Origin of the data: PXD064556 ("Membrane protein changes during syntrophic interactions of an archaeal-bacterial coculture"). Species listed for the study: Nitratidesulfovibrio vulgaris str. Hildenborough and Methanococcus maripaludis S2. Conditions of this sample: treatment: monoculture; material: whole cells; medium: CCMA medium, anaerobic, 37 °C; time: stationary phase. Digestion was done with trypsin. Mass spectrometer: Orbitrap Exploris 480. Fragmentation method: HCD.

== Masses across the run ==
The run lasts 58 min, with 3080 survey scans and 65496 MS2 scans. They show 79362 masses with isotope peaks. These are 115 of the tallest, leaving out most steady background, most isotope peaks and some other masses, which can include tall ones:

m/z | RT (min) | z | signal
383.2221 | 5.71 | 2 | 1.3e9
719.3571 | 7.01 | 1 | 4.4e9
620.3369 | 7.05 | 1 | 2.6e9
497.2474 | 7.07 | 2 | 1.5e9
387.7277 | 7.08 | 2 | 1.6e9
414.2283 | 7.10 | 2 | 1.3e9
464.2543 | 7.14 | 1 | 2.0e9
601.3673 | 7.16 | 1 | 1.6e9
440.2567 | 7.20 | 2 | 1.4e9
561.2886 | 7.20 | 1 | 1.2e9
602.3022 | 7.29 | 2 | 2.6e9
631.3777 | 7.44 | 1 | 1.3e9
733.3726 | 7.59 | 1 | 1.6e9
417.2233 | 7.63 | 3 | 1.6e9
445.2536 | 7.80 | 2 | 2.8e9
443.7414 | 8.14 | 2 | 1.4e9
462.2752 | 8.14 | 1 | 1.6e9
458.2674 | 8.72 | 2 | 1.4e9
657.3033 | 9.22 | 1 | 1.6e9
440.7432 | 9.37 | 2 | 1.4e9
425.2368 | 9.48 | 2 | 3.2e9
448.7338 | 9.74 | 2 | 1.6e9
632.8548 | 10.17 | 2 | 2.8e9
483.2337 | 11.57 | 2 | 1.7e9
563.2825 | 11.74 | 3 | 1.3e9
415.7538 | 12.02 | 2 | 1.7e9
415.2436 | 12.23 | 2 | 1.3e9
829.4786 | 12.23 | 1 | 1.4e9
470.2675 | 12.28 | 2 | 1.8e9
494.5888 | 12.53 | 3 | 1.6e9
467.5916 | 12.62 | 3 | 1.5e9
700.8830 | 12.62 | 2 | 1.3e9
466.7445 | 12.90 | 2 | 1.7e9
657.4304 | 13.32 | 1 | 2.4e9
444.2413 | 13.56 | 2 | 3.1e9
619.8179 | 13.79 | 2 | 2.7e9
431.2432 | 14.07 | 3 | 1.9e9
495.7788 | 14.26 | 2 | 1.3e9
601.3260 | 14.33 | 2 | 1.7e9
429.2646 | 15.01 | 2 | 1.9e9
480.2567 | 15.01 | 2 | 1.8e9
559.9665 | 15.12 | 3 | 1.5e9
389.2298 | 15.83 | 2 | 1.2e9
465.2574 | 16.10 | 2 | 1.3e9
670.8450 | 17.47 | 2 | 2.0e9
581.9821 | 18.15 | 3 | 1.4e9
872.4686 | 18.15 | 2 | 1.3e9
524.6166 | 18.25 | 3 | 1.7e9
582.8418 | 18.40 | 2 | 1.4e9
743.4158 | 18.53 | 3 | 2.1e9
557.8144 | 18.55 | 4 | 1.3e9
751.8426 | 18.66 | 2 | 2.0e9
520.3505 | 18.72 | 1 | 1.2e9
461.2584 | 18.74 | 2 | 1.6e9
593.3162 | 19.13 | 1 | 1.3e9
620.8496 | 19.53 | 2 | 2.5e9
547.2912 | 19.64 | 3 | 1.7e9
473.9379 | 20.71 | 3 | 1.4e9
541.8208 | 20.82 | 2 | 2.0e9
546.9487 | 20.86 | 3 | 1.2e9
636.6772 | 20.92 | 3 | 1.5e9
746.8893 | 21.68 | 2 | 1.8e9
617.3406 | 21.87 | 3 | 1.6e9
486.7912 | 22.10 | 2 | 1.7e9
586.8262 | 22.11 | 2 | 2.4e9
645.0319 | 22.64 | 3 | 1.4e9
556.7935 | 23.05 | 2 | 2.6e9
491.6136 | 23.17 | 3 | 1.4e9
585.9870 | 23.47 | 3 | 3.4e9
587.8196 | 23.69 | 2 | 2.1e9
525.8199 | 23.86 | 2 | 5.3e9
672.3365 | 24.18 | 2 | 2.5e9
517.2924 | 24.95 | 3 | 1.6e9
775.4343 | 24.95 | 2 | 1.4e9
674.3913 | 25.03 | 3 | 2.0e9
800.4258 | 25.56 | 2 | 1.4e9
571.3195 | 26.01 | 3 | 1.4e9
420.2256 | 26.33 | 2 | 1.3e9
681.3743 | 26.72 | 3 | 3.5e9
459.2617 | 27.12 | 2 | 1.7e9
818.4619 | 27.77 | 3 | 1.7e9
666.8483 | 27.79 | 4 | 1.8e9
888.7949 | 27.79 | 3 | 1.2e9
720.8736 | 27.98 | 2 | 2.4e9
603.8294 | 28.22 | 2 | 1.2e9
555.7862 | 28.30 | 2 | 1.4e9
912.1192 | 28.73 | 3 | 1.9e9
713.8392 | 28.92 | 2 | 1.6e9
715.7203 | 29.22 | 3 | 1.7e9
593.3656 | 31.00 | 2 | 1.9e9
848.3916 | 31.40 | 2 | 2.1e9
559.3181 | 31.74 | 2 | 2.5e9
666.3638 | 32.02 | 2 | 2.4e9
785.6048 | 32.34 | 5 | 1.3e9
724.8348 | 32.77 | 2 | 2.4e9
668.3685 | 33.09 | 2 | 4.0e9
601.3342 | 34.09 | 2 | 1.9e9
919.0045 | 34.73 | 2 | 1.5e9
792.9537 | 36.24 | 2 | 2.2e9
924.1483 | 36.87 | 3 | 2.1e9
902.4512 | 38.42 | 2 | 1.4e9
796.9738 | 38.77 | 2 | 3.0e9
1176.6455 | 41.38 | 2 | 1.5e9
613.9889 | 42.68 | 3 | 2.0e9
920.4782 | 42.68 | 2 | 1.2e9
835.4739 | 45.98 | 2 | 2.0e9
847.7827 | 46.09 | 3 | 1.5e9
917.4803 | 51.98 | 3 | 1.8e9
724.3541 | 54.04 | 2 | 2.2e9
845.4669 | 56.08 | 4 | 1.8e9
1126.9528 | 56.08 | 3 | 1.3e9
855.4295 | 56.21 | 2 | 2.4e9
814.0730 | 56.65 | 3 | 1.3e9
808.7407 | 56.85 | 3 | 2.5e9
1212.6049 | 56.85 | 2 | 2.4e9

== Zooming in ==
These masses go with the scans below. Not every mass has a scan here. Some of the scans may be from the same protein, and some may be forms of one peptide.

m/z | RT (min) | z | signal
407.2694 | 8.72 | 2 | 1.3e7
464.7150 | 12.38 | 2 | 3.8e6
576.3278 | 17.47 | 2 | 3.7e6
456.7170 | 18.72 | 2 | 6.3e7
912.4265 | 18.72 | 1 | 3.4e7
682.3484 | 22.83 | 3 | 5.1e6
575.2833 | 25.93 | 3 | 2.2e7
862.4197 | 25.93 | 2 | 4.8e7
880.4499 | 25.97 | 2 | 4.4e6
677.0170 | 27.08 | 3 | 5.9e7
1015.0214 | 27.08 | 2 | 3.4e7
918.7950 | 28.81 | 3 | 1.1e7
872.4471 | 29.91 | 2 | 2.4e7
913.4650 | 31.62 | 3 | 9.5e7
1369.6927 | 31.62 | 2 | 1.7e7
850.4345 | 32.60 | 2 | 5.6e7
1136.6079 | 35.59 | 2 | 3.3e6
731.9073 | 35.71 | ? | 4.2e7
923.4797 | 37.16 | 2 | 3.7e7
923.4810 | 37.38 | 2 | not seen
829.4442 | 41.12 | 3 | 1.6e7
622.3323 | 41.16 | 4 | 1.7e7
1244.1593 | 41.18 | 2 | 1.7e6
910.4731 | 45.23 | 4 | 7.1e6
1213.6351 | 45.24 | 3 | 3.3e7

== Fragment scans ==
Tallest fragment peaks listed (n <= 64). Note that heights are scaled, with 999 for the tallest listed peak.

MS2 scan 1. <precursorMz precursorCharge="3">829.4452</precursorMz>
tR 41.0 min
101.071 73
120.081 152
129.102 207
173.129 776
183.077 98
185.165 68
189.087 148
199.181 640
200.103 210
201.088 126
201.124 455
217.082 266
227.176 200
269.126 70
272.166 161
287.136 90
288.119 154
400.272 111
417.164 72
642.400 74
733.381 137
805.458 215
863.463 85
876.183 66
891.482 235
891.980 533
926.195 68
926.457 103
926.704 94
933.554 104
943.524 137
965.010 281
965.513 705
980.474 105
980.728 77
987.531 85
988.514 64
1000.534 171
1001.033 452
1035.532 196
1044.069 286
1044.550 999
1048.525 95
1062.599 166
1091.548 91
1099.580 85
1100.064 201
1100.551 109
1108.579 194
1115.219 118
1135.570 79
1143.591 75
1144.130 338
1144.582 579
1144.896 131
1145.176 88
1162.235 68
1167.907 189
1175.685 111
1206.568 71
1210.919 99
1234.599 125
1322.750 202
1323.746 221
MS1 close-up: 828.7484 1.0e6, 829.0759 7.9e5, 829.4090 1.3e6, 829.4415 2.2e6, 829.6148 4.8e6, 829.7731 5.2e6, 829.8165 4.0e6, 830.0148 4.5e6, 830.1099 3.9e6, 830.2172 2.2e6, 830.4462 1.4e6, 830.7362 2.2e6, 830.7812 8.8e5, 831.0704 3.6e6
Suggested sequence: SIAQSAFGDSTVFIEKYLEKPR
Match probability: 90%
Protein: Pyruvate carboxylase subunit A (pycA, Q6M0D0)
Peak assignments: {"immonium Q": 101.07, "immonium F": 120.08, "a2": 173.13, "b2": 201.12, "internal AQS-H2O": 269.13, "b3": 272.17, "internal AQS": 287.14, "y3": 400.27, "y5": 642.40, "y6": 805.46, "y15++": 891.48, "y7": 933.55, "y16++": 965.01, "y17++": 1000.53, "y18-NH3++": 1035.53, "y8": 1062.60, "y19-NH3++": 1099.58, "y20++": 1143.59, "y9": 1175.69, "y10": 1322.75, "y10 isotope": 1323.75}

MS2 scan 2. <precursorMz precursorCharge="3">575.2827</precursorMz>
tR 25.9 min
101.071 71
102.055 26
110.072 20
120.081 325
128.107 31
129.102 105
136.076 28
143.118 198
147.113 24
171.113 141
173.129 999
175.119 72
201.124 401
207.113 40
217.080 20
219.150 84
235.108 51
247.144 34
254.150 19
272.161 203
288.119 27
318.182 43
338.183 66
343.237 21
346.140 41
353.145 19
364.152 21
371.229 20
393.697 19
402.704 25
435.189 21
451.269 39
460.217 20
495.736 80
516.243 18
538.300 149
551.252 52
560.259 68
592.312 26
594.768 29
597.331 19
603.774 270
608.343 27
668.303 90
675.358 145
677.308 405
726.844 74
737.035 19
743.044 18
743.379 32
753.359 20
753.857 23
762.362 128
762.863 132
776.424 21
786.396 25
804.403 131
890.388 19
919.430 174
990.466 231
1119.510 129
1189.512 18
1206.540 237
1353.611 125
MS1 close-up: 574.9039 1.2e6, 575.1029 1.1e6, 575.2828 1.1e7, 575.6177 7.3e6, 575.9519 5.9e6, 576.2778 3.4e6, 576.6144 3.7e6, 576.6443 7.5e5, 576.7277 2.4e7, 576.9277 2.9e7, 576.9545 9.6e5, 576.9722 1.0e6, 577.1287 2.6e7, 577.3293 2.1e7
Suggested sequence: TVAVFSEADEHSLYR
Match probability: 99%
Protein: Pyruvate carboxylase subunit A (pycA, Q6M0D0)
Peak assignments: {"immonium E": 102.06, "immonium H": 110.07, "immonium F": 120.08, "immonium Y": 136.08, "internal VA-CO": 143.12, "internal VA": 171.11, "a2": 173.13, "y1": 175.12, "b2": 201.12, "internal FS-CO": 207.11, "internal SE": 217.08, "internal VF-CO": 219.15, "internal FS": 235.11, "internal VF": 247.14, "b3-H2O": 254.15, "b3": 272.16, "internal SEA": 288.12, "internal AVF": 318.18, "y2": 338.18, "a4": 343.24, "internal FSE-H2O": 346.14, "internal FSE": 364.15, "b4": 371.23, "y6-H2O++": 393.70, "y6++": 402.70, "internal FSEA": 435.19, "y3": 451.27, "y7++": 460.22, "y8++": 495.74, "y4": 538.30, "y9-H2O++": 551.25, "y9++": 560.26, "y10-H2O++": 594.77, "y10++": 603.77, "y11-H2O++": 668.30, "y5": 675.36, "y11++": 677.31, "y12++": 726.84, "y13-H2O++": 753.36, "y13-H2O++ isotope": 753.86, "y13++": 762.36, "y13++ isotope": 762.86, "y6-H2O": 786.40, "y6": 804.40, "y7": 919.43, "y8": 990.47, "y9": 1119.51, "y10-NH3": 1189.51, "y10": 1206.54, "y11": 1353.61}

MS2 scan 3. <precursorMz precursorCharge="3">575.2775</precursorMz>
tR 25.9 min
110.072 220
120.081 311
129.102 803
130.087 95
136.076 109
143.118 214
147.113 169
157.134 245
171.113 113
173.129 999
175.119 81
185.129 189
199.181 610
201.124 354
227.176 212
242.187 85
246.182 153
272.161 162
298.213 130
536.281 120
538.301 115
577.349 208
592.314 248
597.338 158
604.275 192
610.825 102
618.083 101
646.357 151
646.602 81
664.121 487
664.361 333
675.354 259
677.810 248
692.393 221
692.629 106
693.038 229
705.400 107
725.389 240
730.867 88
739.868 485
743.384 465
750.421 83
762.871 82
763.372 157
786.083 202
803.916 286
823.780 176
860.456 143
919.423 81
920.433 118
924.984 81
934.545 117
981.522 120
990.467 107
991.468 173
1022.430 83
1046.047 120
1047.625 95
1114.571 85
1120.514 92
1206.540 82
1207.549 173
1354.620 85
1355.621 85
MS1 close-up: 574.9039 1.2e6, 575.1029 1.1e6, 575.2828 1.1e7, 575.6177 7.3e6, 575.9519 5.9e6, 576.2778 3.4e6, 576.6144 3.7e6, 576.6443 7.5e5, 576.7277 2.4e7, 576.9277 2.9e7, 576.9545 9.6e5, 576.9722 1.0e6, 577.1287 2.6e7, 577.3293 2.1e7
The same precursor as scan 2 and at about the same time. Recurring here: that scan's b2, b3, y1, y4, y5, y7, y8 and y10.
Suggested sequence: TVAVFSEADEHSLYR
Match probability: 90%
Protein: Pyruvate carboxylase subunit A (pycA, Q6M0D0)
Peak assignments: {"immonium H": 110.07, "immonium F": 120.08, "immonium Y": 136.08, "a2": 173.13, "y1": 175.12, "b2": 201.12, "b3": 272.16, "y4": 538.30, "y5": 675.35, "y7": 919.42, "b9": 920.43, "y8": 990.47, "y10": 1206.54}

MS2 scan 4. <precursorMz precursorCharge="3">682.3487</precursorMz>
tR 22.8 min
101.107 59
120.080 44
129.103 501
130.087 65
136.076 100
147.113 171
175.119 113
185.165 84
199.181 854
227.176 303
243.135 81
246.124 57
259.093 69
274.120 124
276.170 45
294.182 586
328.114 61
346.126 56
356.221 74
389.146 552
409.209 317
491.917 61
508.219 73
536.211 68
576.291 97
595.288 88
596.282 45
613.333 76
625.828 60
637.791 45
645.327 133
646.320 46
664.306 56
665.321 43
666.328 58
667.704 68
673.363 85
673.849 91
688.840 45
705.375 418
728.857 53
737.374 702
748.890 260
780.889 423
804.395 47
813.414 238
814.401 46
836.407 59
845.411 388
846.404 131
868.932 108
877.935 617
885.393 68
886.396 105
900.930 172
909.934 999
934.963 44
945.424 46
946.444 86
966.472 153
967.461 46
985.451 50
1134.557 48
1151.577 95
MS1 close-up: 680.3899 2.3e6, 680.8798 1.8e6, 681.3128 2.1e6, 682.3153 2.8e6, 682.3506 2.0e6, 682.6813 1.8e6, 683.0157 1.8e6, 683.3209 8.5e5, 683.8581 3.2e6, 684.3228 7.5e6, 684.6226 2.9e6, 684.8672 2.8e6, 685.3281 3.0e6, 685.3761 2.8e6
Suggested sequence: LIEESPSPIM(+15.99)TEELRER
Match probability: 99%
Protein: Pyruvate carboxylase subunit A (pycA, Q6M0D0)
Peak assignments: {"y1": 175.12, "a2": 199.18, "b2": 227.18, "internal IE": 243.14, "internal EE": 259.09, "internal EES-H2O": 328.11, "internal EES": 346.13, "b3": 356.22, "y10-CH4SO++": 613.33, "y10++": 645.33, "y11++": 688.84, "y12-CH4SO++": 705.38, "y12-NH3++": 728.86, "y12++": 737.37, "y13-CH4SO++": 748.89, "y13++": 780.89, "y14-CH4SO++": 813.41, "y6-NH3": 814.40, "y14-H2O++": 836.41, "y14++": 845.41, "y15-CH4SO++": 877.94, "y15-H2O++": 900.93, "y15++": 909.93, "y16++": 966.47}

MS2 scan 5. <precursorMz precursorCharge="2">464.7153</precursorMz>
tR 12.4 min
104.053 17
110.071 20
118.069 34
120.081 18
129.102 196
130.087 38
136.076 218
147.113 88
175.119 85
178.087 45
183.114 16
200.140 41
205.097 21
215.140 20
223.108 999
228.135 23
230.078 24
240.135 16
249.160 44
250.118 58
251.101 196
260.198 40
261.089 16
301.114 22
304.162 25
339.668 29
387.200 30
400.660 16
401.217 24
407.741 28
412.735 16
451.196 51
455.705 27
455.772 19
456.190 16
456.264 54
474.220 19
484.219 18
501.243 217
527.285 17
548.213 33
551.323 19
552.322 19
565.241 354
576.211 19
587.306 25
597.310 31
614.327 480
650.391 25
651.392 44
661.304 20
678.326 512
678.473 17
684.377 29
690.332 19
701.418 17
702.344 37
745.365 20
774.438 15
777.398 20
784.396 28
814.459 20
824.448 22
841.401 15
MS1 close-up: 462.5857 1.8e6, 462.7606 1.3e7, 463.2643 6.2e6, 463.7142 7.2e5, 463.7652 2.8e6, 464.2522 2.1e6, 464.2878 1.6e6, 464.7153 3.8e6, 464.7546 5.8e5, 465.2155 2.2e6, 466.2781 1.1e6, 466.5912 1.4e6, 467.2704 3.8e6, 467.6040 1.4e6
Suggested sequence: SYLNM(+15.99)ER
Match probability: 99%
Protein: Pyruvate carboxylase subunit A (pycA, Q6M0D0)
Peak assignments: {"immonium M": 104.05, "immonium Y": 136.08, "y1": 175.12, "internal LN-CO": 200.14, "a2": 223.11, "internal LN": 228.14, "b2": 251.10, "y2": 304.16, "y5++": 339.67, "y3-CH4SO": 387.20, "y3": 451.20, "prec-H2O++": 455.71, "y4-CH4SO": 501.24, "y4-NH3": 548.21, "y4": 565.24, "y5-CH4SO": 614.33, "y5-NH3": 661.30, "y5": 678.33}

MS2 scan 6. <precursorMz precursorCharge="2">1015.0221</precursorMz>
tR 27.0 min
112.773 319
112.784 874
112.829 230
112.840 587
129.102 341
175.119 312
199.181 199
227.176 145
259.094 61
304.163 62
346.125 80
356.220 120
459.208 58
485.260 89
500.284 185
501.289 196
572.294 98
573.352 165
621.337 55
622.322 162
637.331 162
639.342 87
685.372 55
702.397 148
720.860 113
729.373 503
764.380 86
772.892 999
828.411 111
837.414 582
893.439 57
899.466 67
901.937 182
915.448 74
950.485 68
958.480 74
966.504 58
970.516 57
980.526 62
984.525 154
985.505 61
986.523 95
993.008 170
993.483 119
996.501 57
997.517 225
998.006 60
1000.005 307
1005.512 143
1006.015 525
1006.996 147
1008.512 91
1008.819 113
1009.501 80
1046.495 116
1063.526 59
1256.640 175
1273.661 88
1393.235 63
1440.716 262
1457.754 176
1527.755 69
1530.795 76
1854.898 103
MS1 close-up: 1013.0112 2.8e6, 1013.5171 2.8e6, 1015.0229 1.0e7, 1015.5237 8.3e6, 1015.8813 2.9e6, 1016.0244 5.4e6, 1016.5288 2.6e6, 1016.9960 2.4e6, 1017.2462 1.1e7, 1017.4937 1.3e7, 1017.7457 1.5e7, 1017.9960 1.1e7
Against scan 4, the neutral mass is about 15.99 Da lighter. The peaks in common include that scan's b2, b3 and y1. Moved by the same mass, divided by the ion's charge: scan 4's y10++ to 637.33, y12++ to 729.37, y13++ to 772.89, y14++ to 837.41, y15++ to 901.94.
Suggested sequence: LIEESPSPIMTEELRER
Match probability: 99%
Protein: Pyruvate carboxylase subunit A (pycA, Q6M0D0)
Peak assignments: {"y1": 175.12, "a2": 199.18, "b2": 227.18, "internal EE": 259.09, "y2": 304.16, "internal EES": 346.13, "b3": 356.22, "internal IEES": 459.21, "b4": 485.26, "b5": 572.29, "y4": 573.35, "y10++": 637.33, "y5-NH3": 685.37, "y5": 702.40, "y12-NH3++": 720.86, "y12++": 729.37, "y13-NH3++": 764.38, "y13++": 772.89, "y14-H2O++": 828.41, "y14++": 837.41, "y15++": 901.94, "y7-NH3": 915.45, "y16++": 958.48, "b9": 966.50, "prec-H2O++": 1006.02, "y8-NH3": 1046.50, "y8": 1063.53, "y10-NH3": 1256.64, "y10": 1273.66, "y12-NH3": 1440.72, "y12": 1457.75, "y13-NH3": 1527.76, "b16": 1854.90}

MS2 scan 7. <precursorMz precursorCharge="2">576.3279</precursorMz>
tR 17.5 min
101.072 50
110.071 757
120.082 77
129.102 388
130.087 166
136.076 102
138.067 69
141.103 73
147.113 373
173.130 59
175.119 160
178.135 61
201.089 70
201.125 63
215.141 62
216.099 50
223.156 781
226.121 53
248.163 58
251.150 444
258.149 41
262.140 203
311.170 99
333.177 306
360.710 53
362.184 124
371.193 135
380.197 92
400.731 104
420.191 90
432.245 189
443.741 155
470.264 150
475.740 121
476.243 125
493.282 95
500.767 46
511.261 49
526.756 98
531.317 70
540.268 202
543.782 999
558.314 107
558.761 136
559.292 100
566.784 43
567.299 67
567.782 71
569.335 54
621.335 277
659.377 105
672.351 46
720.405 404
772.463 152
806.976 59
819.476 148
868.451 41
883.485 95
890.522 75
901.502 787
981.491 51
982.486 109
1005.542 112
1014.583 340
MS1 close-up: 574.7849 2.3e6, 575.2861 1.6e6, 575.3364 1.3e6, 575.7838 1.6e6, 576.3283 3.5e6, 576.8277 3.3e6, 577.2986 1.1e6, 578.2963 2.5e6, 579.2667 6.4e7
Suggested sequence: HIEIQVVADK
Match probability: 99%
Protein: Pyruvate carboxylase subunit A (pycA, Q6M0D0)
Peak assignments: {"immonium Q": 101.07, "immonium H": 110.07, "y1-H2O": 129.10, "y1-NH3": 130.09, "y1": 147.11, "a2": 223.16, "b2": 251.15, "y2": 262.14, "b5++": 311.17, "y3": 333.18, "b6++": 360.71, "b3-H2O": 362.18, "internal EIQ": 371.19, "b3": 380.20, "y4": 432.25, "internal EIQV": 470.26, "b4": 493.28, "y5": 531.32, "b5": 621.34, "y6": 659.38, "b6": 720.41, "y7": 772.46, "b7": 819.48, "y8-H2O": 883.49, "b8": 890.52, "y8": 901.50, "b9": 1005.54, "y9": 1014.58}

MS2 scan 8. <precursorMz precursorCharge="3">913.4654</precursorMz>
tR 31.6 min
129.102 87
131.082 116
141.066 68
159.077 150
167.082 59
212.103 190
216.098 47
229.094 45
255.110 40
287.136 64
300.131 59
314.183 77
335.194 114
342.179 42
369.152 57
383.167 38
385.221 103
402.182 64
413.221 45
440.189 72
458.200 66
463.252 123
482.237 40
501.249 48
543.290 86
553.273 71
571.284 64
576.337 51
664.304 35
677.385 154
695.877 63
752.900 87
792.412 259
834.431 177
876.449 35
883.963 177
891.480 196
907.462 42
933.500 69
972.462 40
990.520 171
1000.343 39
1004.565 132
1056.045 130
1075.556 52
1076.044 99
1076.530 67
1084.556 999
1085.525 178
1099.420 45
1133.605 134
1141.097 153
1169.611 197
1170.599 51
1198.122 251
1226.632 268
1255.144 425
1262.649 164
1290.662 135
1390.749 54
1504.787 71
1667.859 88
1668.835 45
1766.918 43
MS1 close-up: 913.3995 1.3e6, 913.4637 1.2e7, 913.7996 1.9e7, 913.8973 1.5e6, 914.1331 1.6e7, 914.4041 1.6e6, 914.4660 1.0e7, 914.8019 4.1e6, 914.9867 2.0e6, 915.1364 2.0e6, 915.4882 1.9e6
Suggested sequence: ASAGGGGIGMNVVYNKEELVDTIQSTK
Match probability: 99%
Protein: Pyruvate carboxylase subunit A (pycA, Q6M0D0)
Peak assignments: {"y1-H2O": 129.10, "a2": 131.08, "b2-H2O": 141.07, "b2": 159.08, "b3-H2O": 212.10, "internal QS": 216.10, "internal GGGG": 229.09, "b4": 287.14, "y3": 335.19, "b6-H2O": 383.17, "internal GMNV": 402.18, "b7-H2O": 440.19, "b7": 458.20, "y4": 463.25, "a8": 543.29, "b8-H2O": 553.27, "b8": 571.28, "y5": 576.34, "y6": 677.39, "y12++": 695.88, "y13++": 752.90, "y7": 792.41, "y14++": 834.43, "y15++": 883.96, "y8": 891.48, "prec-H2O+++": 907.46, "y16++": 933.50, "b12": 972.46, "y17++": 990.52, "y9": 1004.57, "y18++": 1056.05, "y19-H2O++": 1075.56, "y19-NH3++": 1076.04, "y19++": 1084.56, "y10": 1133.61, "y20++": 1141.10, "y21++": 1169.61, "y22++": 1198.12, "y23++": 1226.63, "y24++": 1255.14, "y11": 1262.65, "y25++": 1290.66, "y12": 1390.75, "y13": 1504.79, "y14": 1667.86, "y15": 1766.92}

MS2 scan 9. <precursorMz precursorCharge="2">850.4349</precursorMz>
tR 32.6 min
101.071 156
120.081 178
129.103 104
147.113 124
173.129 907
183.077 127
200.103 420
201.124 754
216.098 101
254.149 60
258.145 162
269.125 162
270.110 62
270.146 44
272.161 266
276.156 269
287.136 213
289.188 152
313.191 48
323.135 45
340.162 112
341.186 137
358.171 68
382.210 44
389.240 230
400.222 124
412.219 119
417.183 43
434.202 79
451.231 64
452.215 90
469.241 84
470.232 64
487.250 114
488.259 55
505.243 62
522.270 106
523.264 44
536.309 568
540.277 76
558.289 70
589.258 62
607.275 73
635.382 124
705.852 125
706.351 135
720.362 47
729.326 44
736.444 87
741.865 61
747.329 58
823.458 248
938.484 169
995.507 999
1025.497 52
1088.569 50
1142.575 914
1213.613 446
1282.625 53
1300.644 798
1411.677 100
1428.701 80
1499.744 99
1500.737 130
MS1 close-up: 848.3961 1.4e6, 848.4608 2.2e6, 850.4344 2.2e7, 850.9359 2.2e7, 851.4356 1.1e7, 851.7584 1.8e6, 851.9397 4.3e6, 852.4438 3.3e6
Suggested sequence: SIAQSAFGDSTVFIEK
Match probability: 99%
Protein: Pyruvate carboxylase subunit A (pycA, Q6M0D0)
Peak assignments: {"immonium Q": 101.07, "immonium F": 120.08, "y1-H2O": 129.10, "y1": 147.11, "a2": 173.13, "internal AQ": 200.10, "b2": 201.12, "internal QS": 216.10, "b3-H2O": 254.15, "y2-H2O": 258.15, "internal AQS-H2O": 269.13, "b3": 272.16, "y2": 276.16, "internal AQS": 287.14, "internal AQSA": 358.17, "b4-H2O": 382.21, "y3": 389.24, "b4": 400.22, "internal QSAF": 434.20, "b5-H2O": 469.24, "b5": 487.25, "y4": 536.31, "b6-H2O": 540.28, "b6": 558.29, "y5": 635.38, "y13-H2O++": 705.85, "y13-H2O++ isotope": 706.35, "y14-NH3++": 741.87, "y7": 823.46, "y8": 938.48, "y9": 995.51, "y10": 1142.58, "y11": 1213.61, "y12-H2O": 1282.63, "y12": 1300.64, "y13-NH3": 1411.68, "y13": 1428.70, "y14": 1499.74, "y14 isotope": 1500.74}

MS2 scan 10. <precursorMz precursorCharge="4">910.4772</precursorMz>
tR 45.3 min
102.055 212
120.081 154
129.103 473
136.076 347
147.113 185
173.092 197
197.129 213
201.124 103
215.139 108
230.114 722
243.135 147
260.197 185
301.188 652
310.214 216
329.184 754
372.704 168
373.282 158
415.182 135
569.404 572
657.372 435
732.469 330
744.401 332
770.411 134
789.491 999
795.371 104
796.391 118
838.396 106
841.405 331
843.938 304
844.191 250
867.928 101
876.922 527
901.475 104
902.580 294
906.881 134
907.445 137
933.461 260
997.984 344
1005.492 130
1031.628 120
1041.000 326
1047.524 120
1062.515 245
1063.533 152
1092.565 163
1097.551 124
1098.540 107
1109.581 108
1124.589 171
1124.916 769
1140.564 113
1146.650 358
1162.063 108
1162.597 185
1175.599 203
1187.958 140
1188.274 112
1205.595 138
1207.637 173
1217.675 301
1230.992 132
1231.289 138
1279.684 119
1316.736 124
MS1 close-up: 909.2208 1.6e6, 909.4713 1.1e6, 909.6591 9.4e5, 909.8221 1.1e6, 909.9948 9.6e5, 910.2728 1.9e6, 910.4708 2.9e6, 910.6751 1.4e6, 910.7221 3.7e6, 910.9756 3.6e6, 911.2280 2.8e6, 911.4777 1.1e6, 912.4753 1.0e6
Suggested sequence: TAGVPVLPGREESIESEEEAIEVADEIGYPVIIK
Match probability: 99%
Protein: Pyruvate carboxylase subunit A (pycA, Q6M0D0)
Peak assignments: {"immonium E": 102.06, "y1-H2O": 129.10, "immonium Y": 136.08, "y1": 147.11, "b2": 173.09, "internal VP": 197.13, "internal SI": 201.12, "internal IE-CO": 215.14, "b3": 230.11, "internal IE": 243.14, "y2": 260.20, "a4": 301.19, "internal PVL": 310.21, "b4": 329.18, "y3": 373.28, "internal EVAD": 415.18, "y5": 569.40, "y6": 732.47, "y7": 789.49, "b17-NH3++": 867.93, "y8": 902.58, "b19++": 1005.49, "y9": 1031.63, "b20++": 1041.00, "b21++": 1097.55, "y10": 1146.65, "b22++": 1162.06, "y11": 1217.68, "y12": 1316.74}

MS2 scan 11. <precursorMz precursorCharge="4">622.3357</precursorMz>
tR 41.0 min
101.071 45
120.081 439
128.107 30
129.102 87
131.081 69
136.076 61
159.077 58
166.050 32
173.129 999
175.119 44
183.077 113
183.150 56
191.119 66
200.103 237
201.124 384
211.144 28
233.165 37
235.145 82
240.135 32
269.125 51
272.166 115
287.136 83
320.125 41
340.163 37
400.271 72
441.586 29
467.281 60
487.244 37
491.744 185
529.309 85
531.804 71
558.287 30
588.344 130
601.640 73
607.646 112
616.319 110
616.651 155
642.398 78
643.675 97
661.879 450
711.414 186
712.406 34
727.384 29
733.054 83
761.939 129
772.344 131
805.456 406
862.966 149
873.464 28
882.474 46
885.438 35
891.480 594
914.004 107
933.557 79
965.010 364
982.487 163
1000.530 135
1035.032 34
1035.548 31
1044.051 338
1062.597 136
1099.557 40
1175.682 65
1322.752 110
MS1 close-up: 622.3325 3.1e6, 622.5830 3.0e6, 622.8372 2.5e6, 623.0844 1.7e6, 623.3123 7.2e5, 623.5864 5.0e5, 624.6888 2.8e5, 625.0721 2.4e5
The same neutral mass as scan 1, at another charge and at about the same time. Recurring here: that scan's y6, y7, y8, y9, y10, y15++, y16++ and y17++.
Suggested sequence: SIAQSAFGDSTVFIEKYLEKPR
Match probability: 90%
Protein: Pyruvate carboxylase subunit A (pycA, Q6M0D0)
Peak assignments: {"immonium Q": 101.07, "immonium F": 120.08, "internal SA-CO": 131.08, "immonium Y": 136.08, "internal SA": 159.08, "a2": 173.13, "y1": 175.12, "internal AQ": 200.10, "b2": 201.12, "internal AQS-H2O": 269.13, "b3": 272.17, "internal AQS": 287.14, "internal FGD": 320.13, "y3": 400.27, "y10+++": 441.59, "y7++": 467.28, "y4": 529.31, "y8++": 531.80, "b6": 558.29, "y9++": 588.34, "y5": 642.40, "y16+++": 643.68, "y10++": 661.88, "y11++": 711.41, "y12++": 761.94, "y6": 805.46, "y14++": 862.97, "y15-H2O++": 882.47, "y15++": 891.48, "y7": 933.56, "y16++": 965.01, "y17++": 1000.53, "b19-H2O++": 1035.03, "y18-NH3++": 1035.55, "y18++": 1044.05, "y8": 1062.60, "b20-NH3++": 1099.56, "y9": 1175.68, "y10": 1322.75}

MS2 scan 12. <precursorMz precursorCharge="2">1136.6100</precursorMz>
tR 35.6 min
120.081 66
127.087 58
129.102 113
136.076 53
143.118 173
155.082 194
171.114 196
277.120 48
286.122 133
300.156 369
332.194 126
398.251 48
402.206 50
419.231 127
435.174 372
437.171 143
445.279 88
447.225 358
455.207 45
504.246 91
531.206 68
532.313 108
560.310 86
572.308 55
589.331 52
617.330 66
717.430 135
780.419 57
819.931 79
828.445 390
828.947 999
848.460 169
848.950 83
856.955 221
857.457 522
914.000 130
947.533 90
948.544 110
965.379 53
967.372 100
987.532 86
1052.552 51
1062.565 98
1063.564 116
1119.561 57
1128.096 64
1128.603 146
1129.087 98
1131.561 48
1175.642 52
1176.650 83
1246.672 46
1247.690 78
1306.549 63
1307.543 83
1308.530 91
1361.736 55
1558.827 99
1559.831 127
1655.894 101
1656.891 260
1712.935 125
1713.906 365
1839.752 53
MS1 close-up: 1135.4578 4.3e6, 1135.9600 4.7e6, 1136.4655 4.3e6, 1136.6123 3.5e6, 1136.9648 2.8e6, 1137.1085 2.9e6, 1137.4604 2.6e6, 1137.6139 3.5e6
Suggested sequence: GIEFIGPPTNAIDVMGSKINAK
Match probability: 99%
Protein: Pyruvate carboxylase subunit A (pycA, Q6M0D0)
Peak assignments: {"immonium F": 120.08, "y1-H2O": 129.10, "a2": 143.12, "b2": 171.11, "b3": 300.16, "y3": 332.19, "a4": 419.23, "y4": 445.28, "b4": 447.23, "a5": 532.31, "b5": 560.31, "b6": 617.33, "y7": 717.43, "y16-NH3++": 819.93, "y16++": 828.45, "y8": 848.46, "y17++": 856.96, "y9": 947.53, "y10": 1062.57, "b21++": 1063.56, "prec-NH3++": 1128.10, "prec-NH3++ isotope": 1128.60, "y11": 1175.64, "y12": 1246.67, "y15": 1558.83, "y15 isotope": 1559.83, "y16": 1655.89}

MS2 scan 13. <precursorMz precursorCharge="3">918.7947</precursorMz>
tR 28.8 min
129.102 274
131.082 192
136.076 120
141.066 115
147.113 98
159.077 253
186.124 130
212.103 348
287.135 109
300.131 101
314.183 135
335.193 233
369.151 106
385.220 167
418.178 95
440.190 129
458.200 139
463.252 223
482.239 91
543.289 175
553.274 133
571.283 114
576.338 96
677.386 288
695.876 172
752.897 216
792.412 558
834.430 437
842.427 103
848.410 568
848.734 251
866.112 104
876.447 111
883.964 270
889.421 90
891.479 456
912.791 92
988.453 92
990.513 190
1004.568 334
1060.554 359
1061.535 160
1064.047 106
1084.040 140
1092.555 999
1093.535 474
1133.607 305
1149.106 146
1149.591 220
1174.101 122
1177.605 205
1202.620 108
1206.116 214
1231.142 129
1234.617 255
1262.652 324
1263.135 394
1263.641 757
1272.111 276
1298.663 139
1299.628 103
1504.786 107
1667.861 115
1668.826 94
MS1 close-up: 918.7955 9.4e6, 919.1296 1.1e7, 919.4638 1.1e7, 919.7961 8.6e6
Relative to scan 8, this peptide measures about 15.99 Da heavier. Shared peaks include scan 8's y11, y12++, y13, y13++, y14, y14++, y15++ and y17++. Shifted by that mass, divided by the ion's charge: that scan's b12 to 988.45, y18++ to 1064.05, y19++ to 1092.56, y20++ to 1149.11, y21++ to 1177.61.
Suggested sequence: ASAGGGGIGM(+15.99)NVVYNKEELVDTIQSTK
Match probability: 99%
Protein: Pyruvate carboxylase subunit A (pycA, Q6M0D0)
Peak assignments: {"y1-H2O": 129.10, "a2": 131.08, "immonium Y": 136.08, "b2-H2O": 141.07, "y1": 147.11, "b2": 159.08, "b3-H2O": 212.10, "b4": 287.14, "y3": 335.19, "internal GM(+15.99)NV": 418.18, "b7-H2O": 440.19, "b7": 458.20, "y4": 463.25, "a8": 543.29, "b8-H2O": 553.27, "b8": 571.28, "y5": 576.34, "y6": 677.39, "y12++": 695.88, "y13++": 752.90, "y7": 792.41, "y14++": 834.43, "y24+++": 842.43, "y15++": 883.96, "y8": 891.48, "prec-H2O+++": 912.79, "b12": 988.45, "y17++": 990.51, "y9": 1004.57, "y19-CH4SO++": 1060.55, "y18++": 1064.05, "y19-NH3++": 1084.04, "y19++": 1092.56, "y10": 1133.61, "y20++": 1149.11, "y21++": 1177.61, "y23-CH4SO++": 1202.62, "y22++": 1206.12, "y24-CH4SO++": 1231.14, "y23++": 1234.62, "y11": 1262.65, "y24++": 1263.14, "y24++ isotope": 1263.64, "y25++": 1298.66, "y13": 1504.79, "y14": 1667.86}

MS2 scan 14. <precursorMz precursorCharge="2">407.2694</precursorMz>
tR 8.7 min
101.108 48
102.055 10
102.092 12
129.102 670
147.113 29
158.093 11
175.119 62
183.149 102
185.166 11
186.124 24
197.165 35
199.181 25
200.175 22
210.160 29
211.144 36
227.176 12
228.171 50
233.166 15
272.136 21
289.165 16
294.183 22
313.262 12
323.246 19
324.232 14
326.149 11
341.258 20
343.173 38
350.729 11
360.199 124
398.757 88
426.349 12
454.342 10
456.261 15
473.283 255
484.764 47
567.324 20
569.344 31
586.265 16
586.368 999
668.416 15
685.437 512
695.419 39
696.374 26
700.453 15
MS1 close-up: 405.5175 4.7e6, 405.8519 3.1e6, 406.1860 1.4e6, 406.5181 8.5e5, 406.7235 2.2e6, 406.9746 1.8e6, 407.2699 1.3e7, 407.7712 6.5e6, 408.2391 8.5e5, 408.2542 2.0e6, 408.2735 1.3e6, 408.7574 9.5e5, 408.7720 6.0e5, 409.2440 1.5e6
Suggested sequence: KVLIANR
Match probability: 99%
Protein: Pyruvate carboxylase subunit A (pycA, Q6M0D0)
Peak assignments: {"a1": 101.11, "y1-NH3": 158.09, "y1": 175.12, "internal LI-CO": 199.18, "a2": 200.18, "b2-H2O": 210.16, "b2-NH3": 211.14, "internal LI": 227.18, "b2": 228.17, "y2-NH3": 272.14, "y2": 289.17, "a3": 313.26, "b3-H2O": 323.25, "b3-NH3": 324.23, "b3": 341.26, "y3-NH3": 343.17, "y3": 360.20, "prec-NH3++": 398.76, "b4": 454.34, "y4-NH3": 456.26, "y4": 473.28, "y5-NH3": 569.34, "y5": 586.37, "y6-NH3": 668.42, "y6": 685.44}

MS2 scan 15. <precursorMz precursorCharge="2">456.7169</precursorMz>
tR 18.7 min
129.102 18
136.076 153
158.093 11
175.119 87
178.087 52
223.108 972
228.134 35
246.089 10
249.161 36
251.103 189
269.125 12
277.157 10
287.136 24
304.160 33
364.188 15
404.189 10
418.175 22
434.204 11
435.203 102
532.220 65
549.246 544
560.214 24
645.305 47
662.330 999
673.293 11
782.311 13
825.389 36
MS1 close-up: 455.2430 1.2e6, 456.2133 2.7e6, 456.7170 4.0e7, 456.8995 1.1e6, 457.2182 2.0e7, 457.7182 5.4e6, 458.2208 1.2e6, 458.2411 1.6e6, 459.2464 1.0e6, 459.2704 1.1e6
Compared with scan 5, the neutral mass is about 16.00 Da lighter. Recurring here: scan 5's b2, y1 and y2. Moved by the same mass: that scan's y3 to 435.20, y4 to 549.25, y5 to 662.33.
Suggested sequence: SYLNMER
Match probability: 99%
Protein: Pyruvate carboxylase subunit A (pycA, Q6M0D0)
Peak assignments: {"immonium Y": 136.08, "y1-NH3": 158.09, "y1": 175.12, "a2": 223.11, "internal LN": 228.13, "internal YL-CO": 249.16, "b2": 251.10, "internal YL": 277.16, "y2-NH3": 287.14, "y2": 304.16, "b3": 364.19, "y3-NH3": 418.18, "y3": 435.20, "y4-NH3": 532.22, "y4": 549.25, "y5-NH3": 645.31, "y5": 662.33, "y6": 825.39}

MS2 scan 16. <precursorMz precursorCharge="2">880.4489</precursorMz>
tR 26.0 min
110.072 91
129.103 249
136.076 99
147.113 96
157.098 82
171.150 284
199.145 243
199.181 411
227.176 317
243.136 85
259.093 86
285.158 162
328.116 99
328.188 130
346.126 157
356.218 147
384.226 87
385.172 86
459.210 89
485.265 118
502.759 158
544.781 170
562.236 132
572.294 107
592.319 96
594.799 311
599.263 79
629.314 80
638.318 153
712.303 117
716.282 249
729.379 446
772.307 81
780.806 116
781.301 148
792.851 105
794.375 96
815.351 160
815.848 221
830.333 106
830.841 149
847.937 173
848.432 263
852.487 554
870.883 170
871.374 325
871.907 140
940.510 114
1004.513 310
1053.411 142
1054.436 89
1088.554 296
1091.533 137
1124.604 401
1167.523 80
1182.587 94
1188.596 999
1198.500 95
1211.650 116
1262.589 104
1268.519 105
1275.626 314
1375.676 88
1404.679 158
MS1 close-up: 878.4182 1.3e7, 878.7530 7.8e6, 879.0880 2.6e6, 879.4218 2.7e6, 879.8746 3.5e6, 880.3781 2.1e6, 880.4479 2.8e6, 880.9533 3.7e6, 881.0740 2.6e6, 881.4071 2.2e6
Relative to scan 4, the neutral mass is about 285.14 Da lighter. Shared peaks include scan 4's b2 and b3. Shifted by that mass, divided by the ion's charge: that scan's y10++ to 502.76 (y8++ here), y12++ to 594.80 (y10++ here), y13++ to 638.32 (y11++ here).
Suggested sequence: LIEESPSPIM(+15.99)TEELR
Match probability: 99%
Protein: Pyruvate carboxylase subunit A (pycA, Q6M0D0)
Peak assignments: {"a2": 199.18, "b2": 227.18, "internal EES-H2O": 328.12, "internal EES": 346.13, "b3": 356.22, "internal IEES": 459.21, "b4": 485.27, "y8++": 502.76, "b5": 572.29, "y10++": 594.80, "y11++": 638.32, "y6": 794.38, "y8-CH4SO": 940.51, "y8": 1004.51, "y9": 1091.53, "y10-CH4SO": 1124.60, "y10": 1188.60, "y11": 1275.63, "y12": 1404.68}

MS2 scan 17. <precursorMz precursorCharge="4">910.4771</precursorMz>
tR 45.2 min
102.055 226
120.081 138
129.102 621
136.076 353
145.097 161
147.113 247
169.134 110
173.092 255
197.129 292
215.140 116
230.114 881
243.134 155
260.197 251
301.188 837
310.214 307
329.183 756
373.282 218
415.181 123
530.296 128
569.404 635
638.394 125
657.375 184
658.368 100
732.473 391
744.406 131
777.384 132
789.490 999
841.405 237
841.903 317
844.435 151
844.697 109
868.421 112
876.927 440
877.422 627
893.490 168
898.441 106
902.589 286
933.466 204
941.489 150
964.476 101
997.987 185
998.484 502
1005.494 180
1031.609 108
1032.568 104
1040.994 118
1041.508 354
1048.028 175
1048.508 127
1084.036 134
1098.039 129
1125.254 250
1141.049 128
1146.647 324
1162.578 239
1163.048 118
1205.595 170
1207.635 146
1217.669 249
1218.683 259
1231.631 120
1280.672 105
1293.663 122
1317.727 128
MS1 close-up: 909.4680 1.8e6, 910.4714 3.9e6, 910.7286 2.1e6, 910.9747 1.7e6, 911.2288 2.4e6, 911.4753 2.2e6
Same precursor as scan 10 and at about the same time. Recurring here: scan 10's y3, y5, y6, y7, y8, y9, y10 and y11.
Suggested sequence: TAGVPVLPGREESIESEEEAIEVADEIGYPVIIK
Match probability: 99%
Protein: Pyruvate carboxylase subunit A (pycA, Q6M0D0)
Peak assignments: {"immonium E": 102.06, "y1-H2O": 129.10, "immonium Y": 136.08, "a2": 145.10, "y1": 147.11, "internal VP-CO": 169.13, "b2": 173.09, "internal VP": 197.13, "internal IE-CO": 215.14, "b3": 230.11, "internal IE": 243.13, "y2": 260.20, "a4": 301.19, "internal PVL": 310.21, "b4": 329.18, "y3": 373.28, "internal EVAD": 415.18, "b11-H2O++": 530.30, "y5": 569.40, "b7": 638.39, "y6": 732.47, "y7": 789.49, "y8": 902.59, "b19++": 1005.49, "y9": 1031.61, "b20++": 1040.99, "y10": 1146.65, "y11": 1217.67, "y11 isotope": 1218.68, "b13": 1293.66}

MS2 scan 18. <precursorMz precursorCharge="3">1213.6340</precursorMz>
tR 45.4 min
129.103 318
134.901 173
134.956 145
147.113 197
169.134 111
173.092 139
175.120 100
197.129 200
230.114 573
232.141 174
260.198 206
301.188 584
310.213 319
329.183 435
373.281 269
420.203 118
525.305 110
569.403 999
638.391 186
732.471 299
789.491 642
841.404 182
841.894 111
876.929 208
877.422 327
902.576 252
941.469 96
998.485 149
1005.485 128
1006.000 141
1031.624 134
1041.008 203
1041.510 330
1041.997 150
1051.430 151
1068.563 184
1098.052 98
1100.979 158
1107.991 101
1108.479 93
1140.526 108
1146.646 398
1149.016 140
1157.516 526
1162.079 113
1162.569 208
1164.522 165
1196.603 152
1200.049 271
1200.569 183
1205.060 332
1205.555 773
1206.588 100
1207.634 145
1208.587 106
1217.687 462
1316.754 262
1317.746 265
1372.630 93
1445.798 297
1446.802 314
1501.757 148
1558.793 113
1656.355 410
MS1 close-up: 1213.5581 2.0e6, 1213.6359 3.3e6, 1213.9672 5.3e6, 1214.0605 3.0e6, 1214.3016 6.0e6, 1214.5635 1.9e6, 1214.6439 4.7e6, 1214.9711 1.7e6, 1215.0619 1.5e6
Same neutral mass as scan 10, in a different charge state and at about the same time. The peaks in common include that scan's y5, y6, y7, y8, y9, y10, y11 and y12.
Suggested sequence: TAGVPVLPGREESIESEEEAIEVADEIGYPVIIK
Match probability: 99%
Protein: Pyruvate carboxylase subunit A (pycA, Q6M0D0)
Peak assignments: {"y1-H2O": 129.10, "y1": 147.11, "internal VP-CO": 169.13, "b2": 173.09, "internal VP": 197.13, "b3": 230.11, "y2": 260.20, "a4": 301.19, "internal PVL": 310.21, "b4": 329.18, "y3": 373.28, "b6": 525.31, "y5": 569.40, "b7": 638.39, "y6": 732.47, "y7": 789.49, "y8": 902.58, "b19++": 1005.49, "y9": 1031.62, "b20++": 1041.01, "b20++ isotope": 1041.51, "y10": 1146.65, "b22++": 1162.08, "prec-H2O+++": 1207.63, "y11": 1217.69, "y12": 1316.75, "y12 isotope": 1317.75, "y13": 1445.80, "y13 isotope": 1446.80}

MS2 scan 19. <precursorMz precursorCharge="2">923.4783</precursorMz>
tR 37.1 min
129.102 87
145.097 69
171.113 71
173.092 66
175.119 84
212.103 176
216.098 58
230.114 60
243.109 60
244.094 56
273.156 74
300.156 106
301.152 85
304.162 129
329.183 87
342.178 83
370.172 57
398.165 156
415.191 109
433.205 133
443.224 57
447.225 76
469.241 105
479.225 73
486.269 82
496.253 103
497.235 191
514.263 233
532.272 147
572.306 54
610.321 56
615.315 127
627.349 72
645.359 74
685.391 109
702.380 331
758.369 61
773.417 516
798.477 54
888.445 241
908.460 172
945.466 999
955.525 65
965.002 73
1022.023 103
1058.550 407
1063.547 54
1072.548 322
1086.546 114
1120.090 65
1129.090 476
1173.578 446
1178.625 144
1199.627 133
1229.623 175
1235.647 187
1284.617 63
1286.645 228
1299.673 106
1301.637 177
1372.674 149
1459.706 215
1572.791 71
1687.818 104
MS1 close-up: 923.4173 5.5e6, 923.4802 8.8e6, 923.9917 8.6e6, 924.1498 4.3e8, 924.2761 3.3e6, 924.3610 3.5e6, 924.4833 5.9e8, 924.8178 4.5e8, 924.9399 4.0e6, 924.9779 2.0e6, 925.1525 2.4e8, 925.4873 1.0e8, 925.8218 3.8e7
Against scan 12, this peptide measures about 426.26 Da lighter. Recurring here: scan 12's b2, b3 and b4. Moved by the same mass, divided by the ion's charge: scan 12's y16 to 1229.62 (y12 here), y16++ to 615.32 (y12++ here).
Suggested sequence: GIEFIGPPTNAIDVMGSK
Match probability: 90%
Protein: Pyruvate carboxylase subunit A (pycA, Q6M0D0)
Peak assignments: {"y1-H2O": 129.10, "b2": 171.11, "y3-H2O": 273.16, "b3": 300.16, "b4": 447.23, "y12++": 615.32, "y12": 1229.62, "y13": 1286.65}
Probable second peptide in the scan: ATGANVITNIKDLSAQDLGDAGLVEER/3 at m/z 924.15, with b2 173.09, y1 175.12, b3 230.11, b4 301.15, y2 304.16, y3 433.21, b6 514.26, y4 532.27, b7 627.35, y5 645.36, y6 702.38, y7 773.42, y8 888.45, y9 945.47, b10 955.53, y10 1058.55, y11 1173.58, y12 1301.64, y13 1372.67, y14 1459.71, y15 1572.79, y16 1687.82

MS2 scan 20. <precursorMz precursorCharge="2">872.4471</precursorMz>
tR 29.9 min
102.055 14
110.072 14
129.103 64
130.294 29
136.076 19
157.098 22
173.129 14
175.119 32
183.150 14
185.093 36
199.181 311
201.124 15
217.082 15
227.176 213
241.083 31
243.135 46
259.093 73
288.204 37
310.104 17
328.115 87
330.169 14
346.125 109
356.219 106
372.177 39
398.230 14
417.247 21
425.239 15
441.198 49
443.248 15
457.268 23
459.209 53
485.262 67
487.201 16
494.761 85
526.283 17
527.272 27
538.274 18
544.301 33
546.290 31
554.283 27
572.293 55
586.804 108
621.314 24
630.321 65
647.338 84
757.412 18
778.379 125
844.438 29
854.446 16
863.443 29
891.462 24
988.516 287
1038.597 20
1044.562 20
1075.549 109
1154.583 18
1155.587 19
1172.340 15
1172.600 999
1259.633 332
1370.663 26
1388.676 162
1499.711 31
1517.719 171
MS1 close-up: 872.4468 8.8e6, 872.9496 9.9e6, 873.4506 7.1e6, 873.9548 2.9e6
Relative to scan 16, this peptide measures about 16.00 Da lighter. Recurring here: scan 16's b2, b3, b4 and b5. Shifted by that mass, divided by the ion's charge: that scan's y6 to 778.38, y8 to 988.52, y8++ to 494.76, y9 to 1075.55, y10 to 1172.60.
Suggested sequence: LIEESPSPIMTEELR
Match probability: 99%
Protein: Pyruvate carboxylase subunit A (pycA, Q6M0D0)
Peak assignments: {"immonium E": 102.06, "internal SP-CO": 157.10, "y1": 175.12, "internal SP": 185.09, "a2": 199.18, "internal ES": 217.08, "b2": 227.18, "internal EE-H2O": 241.08, "internal IE": 243.14, "internal EE": 259.09, "y2": 288.20, "internal EES-H2O": 328.12, "internal EES": 346.13, "b3": 356.22, "internal IEE": 372.18, "y3": 417.25, "a4": 457.27, "internal IEES": 459.21, "b4": 485.26, "y8++": 494.76, "y9++": 538.27, "a5": 544.30, "y4": 546.29, "b5-H2O": 554.28, "b5": 572.29, "y10++": 586.80, "y11-H2O++": 621.31, "y11++": 630.32, "y5": 647.34, "y6": 778.38, "prec-H2O++": 863.44, "y7": 891.46, "y8": 988.52, "y9": 1075.55, "y10-H2O": 1154.58, "y10-H2O isotope": 1155.59, "y10": 1172.60, "y11": 1259.63, "y12-H2O": 1370.66, "y12": 1388.68, "y13-H2O": 1499.71, "y13": 1517.72}

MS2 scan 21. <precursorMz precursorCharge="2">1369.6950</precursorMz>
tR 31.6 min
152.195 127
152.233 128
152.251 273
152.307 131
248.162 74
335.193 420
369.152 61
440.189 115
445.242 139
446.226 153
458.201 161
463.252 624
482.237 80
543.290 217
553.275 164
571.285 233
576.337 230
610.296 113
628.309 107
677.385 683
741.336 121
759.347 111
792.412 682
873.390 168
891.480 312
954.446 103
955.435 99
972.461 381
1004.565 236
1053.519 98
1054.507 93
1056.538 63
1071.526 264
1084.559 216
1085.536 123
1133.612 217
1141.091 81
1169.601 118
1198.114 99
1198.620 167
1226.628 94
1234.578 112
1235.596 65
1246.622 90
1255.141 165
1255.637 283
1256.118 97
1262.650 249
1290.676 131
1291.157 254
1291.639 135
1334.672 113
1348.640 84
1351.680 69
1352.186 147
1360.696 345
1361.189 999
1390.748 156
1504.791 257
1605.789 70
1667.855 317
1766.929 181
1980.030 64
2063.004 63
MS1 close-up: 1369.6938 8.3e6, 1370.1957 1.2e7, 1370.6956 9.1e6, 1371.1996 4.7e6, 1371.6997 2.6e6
The same neutral mass as scan 8, in a different charge state and at about the same time. Recurring here: that scan's y14, y15, y19++, y20++, y21++, y22++, y23++ and y24++.
Suggested sequence: ASAGGGGIGMNVVYNKEELVDTIQSTK
Match probability: 99%
Protein: Pyruvate carboxylase subunit A (pycA, Q6M0D0)
Peak assignments: {"y2": 248.16, "y3": 335.19, "b7-H2O": 440.19, "y4-H2O": 445.24, "y4-NH3": 446.23, "b7": 458.20, "y4": 463.25, "a8": 543.29, "b8-H2O": 553.28, "b8": 571.29, "y5": 576.34, "b9-H2O": 610.30, "b9": 628.31, "y6": 677.39, "b10-H2O": 741.34, "b10": 759.35, "y7": 792.41, "b11": 873.39, "y8": 891.48, "b12-H2O": 954.45, "b12-NH3": 955.44, "b12": 972.46, "y9": 1004.57, "b13-H2O": 1053.52, "b13-NH3": 1054.51, "b13": 1071.53, "y19++": 1084.56, "y10": 1133.61, "y20++": 1141.09, "y21++": 1169.60, "y22++": 1198.11, "y22++ isotope": 1198.62, "y23++": 1226.63, "y24-NH3++": 1246.62, "y24++": 1255.14, "y24++ isotope": 1255.64, "y11": 1262.65, "b15": 1348.64, "prec-H2O++": 1360.70, "prec-NH3++": 1361.19, "y12": 1390.75, "y13": 1504.79, "y14": 1667.86, "y15": 1766.93, "y17": 1980.03}

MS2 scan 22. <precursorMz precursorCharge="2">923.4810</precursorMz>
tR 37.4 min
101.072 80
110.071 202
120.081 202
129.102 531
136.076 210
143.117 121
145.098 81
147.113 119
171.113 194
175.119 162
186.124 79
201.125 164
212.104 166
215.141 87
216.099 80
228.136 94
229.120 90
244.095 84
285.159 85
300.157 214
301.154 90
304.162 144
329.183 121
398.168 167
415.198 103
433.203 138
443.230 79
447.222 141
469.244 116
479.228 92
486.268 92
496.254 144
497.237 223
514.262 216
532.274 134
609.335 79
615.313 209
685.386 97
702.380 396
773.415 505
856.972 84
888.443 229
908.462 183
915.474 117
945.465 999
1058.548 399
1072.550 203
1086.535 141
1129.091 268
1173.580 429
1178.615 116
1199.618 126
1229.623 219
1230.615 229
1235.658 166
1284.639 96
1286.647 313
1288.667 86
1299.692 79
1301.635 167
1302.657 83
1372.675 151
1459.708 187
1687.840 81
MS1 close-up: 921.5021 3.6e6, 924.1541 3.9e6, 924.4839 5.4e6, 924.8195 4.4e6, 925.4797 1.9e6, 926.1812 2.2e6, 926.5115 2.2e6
The same precursor as scan 19 and at about the same time. Shared peaks include that scan's b2, b3, b4, y12, y12++ and y13.
Suggested sequence: GIEFIGPPTNAIDVMGSK
Match probability: 90%
Protein: Pyruvate carboxylase subunit A (pycA, Q6M0D0)
Peak assignments: {"immonium F": 120.08, "y1-H2O": 129.10, "a2": 143.12, "y1": 147.11, "b2": 171.11, "b3": 300.16, "b4": 447.22, "y12++": 615.31, "y12": 1229.62, "y13": 1286.65}
Probable second peptide in the scan: ATGANVITNIKDLSAQDLGDAGLVEER/3 at m/z 924.15, with y1 175.12, b4 301.15, y2 304.16, y3 433.20, b6 514.26, y4 532.27, y6 702.38, y7 773.42, y8 888.44, y9 945.47, y10 1058.55, y11 1173.58, y12 1301.64, y13 1372.68, y14 1459.71

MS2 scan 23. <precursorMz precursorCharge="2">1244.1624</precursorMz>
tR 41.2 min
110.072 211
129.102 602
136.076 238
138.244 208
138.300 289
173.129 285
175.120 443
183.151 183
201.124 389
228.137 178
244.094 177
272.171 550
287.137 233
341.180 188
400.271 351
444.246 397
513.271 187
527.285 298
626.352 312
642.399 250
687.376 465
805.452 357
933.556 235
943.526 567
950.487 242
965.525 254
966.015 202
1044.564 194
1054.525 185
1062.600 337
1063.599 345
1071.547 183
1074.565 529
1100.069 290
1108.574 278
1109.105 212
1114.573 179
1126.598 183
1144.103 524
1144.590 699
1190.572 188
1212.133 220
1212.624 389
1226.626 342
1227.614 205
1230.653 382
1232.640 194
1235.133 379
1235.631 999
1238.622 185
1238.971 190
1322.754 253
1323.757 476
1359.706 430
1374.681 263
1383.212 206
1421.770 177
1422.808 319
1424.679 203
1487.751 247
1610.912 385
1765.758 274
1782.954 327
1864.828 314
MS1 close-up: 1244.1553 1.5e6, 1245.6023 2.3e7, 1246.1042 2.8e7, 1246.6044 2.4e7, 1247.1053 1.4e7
Suggested sequence: SIAQSAFGDSTVFIEKYLEKPR isolated at M+1
Match probability: 75%
Lower-ranked matches: SIAQ(+0.98)SAFGDSTVFIEKYLEKPR (10%)
Protein: Pyruvate carboxylase subunit A (pycA, Q6M0D0)
Peak assignments (top candidate): {"immonium Y": 136.08, "a2": 173.13, "y1": 175.12, "b2": 201.12, "y2": 272.17, "internal AQS": 287.14, "y3": 400.27, "y5": 642.40, "y6": 805.45, "y7": 933.56, "y8": 1062.60, "y8 isotope": 1063.60, "prec-NH3++": 1235.13, "prec-NH3++ isotope": 1235.63, "y10": 1322.75, "y10 isotope": 1323.76}

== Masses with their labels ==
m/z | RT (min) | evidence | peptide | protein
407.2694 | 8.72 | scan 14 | KVLIANR | pycA
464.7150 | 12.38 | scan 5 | SYLNM(+15.99)ER | pycA
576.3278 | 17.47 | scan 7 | HIEIQVVADK | pycA
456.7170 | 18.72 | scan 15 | SYLNMER | pycA
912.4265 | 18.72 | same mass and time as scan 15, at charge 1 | SYLNMER | pycA
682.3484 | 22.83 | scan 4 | LIEESPSPIM(+15.99)TEELRER | pycA
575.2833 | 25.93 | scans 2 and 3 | TVAVFSEADEHSLYR | pycA
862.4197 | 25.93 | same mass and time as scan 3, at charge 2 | TVAVFSEADEHSLYR | pycA
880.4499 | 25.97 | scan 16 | LIEESPSPIM(+15.99)TEELR | pycA
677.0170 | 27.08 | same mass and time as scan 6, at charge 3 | LIEESPSPIMTEELRER | pycA
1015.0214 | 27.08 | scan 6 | LIEESPSPIMTEELRER | pycA
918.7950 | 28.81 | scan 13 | ASAGGGGIGM(+15.99)NVVYNKEELVDTIQSTK | pycA
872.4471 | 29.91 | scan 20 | LIEESPSPIMTEELR | pycA
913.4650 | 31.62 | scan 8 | ASAGGGGIGMNVVYNKEELVDTIQSTK | pycA
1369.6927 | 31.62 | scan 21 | ASAGGGGIGMNVVYNKEELVDTIQSTK | pycA
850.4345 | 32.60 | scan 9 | SIAQSAFGDSTVFIEK | pycA
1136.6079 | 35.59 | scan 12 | GIEFIGPPTNAIDVMGSKINAK | pycA
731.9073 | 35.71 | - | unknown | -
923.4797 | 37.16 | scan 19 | GIEFIGPPTNAIDVMGSK | pycA
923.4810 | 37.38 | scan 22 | GIEFIGPPTNAIDVMGSK | pycA
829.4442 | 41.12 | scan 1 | SIAQSAFGDSTVFIEKYLEKPR | pycA
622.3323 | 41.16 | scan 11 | SIAQSAFGDSTVFIEKYLEKPR | pycA
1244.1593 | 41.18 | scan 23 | SIAQSAFGDSTVFIEKYLEKPR isolated at M+1 (uncertain) | pycA
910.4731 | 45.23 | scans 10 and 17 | TAGVPVLPGREESIESEEEAIEVADEIGYPVIIK | pycA
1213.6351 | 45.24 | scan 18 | TAGVPVLPGREESIESEEEAIEVADEIGYPVIIK | pycA

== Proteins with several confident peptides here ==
- Scans 1, 2, 3, 4, 5, 6, 7, 8, 9, 10, 11, 12, 13, 14, 15, 16, 17, 18, 19, 20, 21, 22 and 23: 12 peptides of Pyruvate carboxylase subunit A (pycA, Q6M0D0). These scans cover residues 4-10, 28-42, 59-65, 99-120, 125-217 and 238-254 of its 501 residues.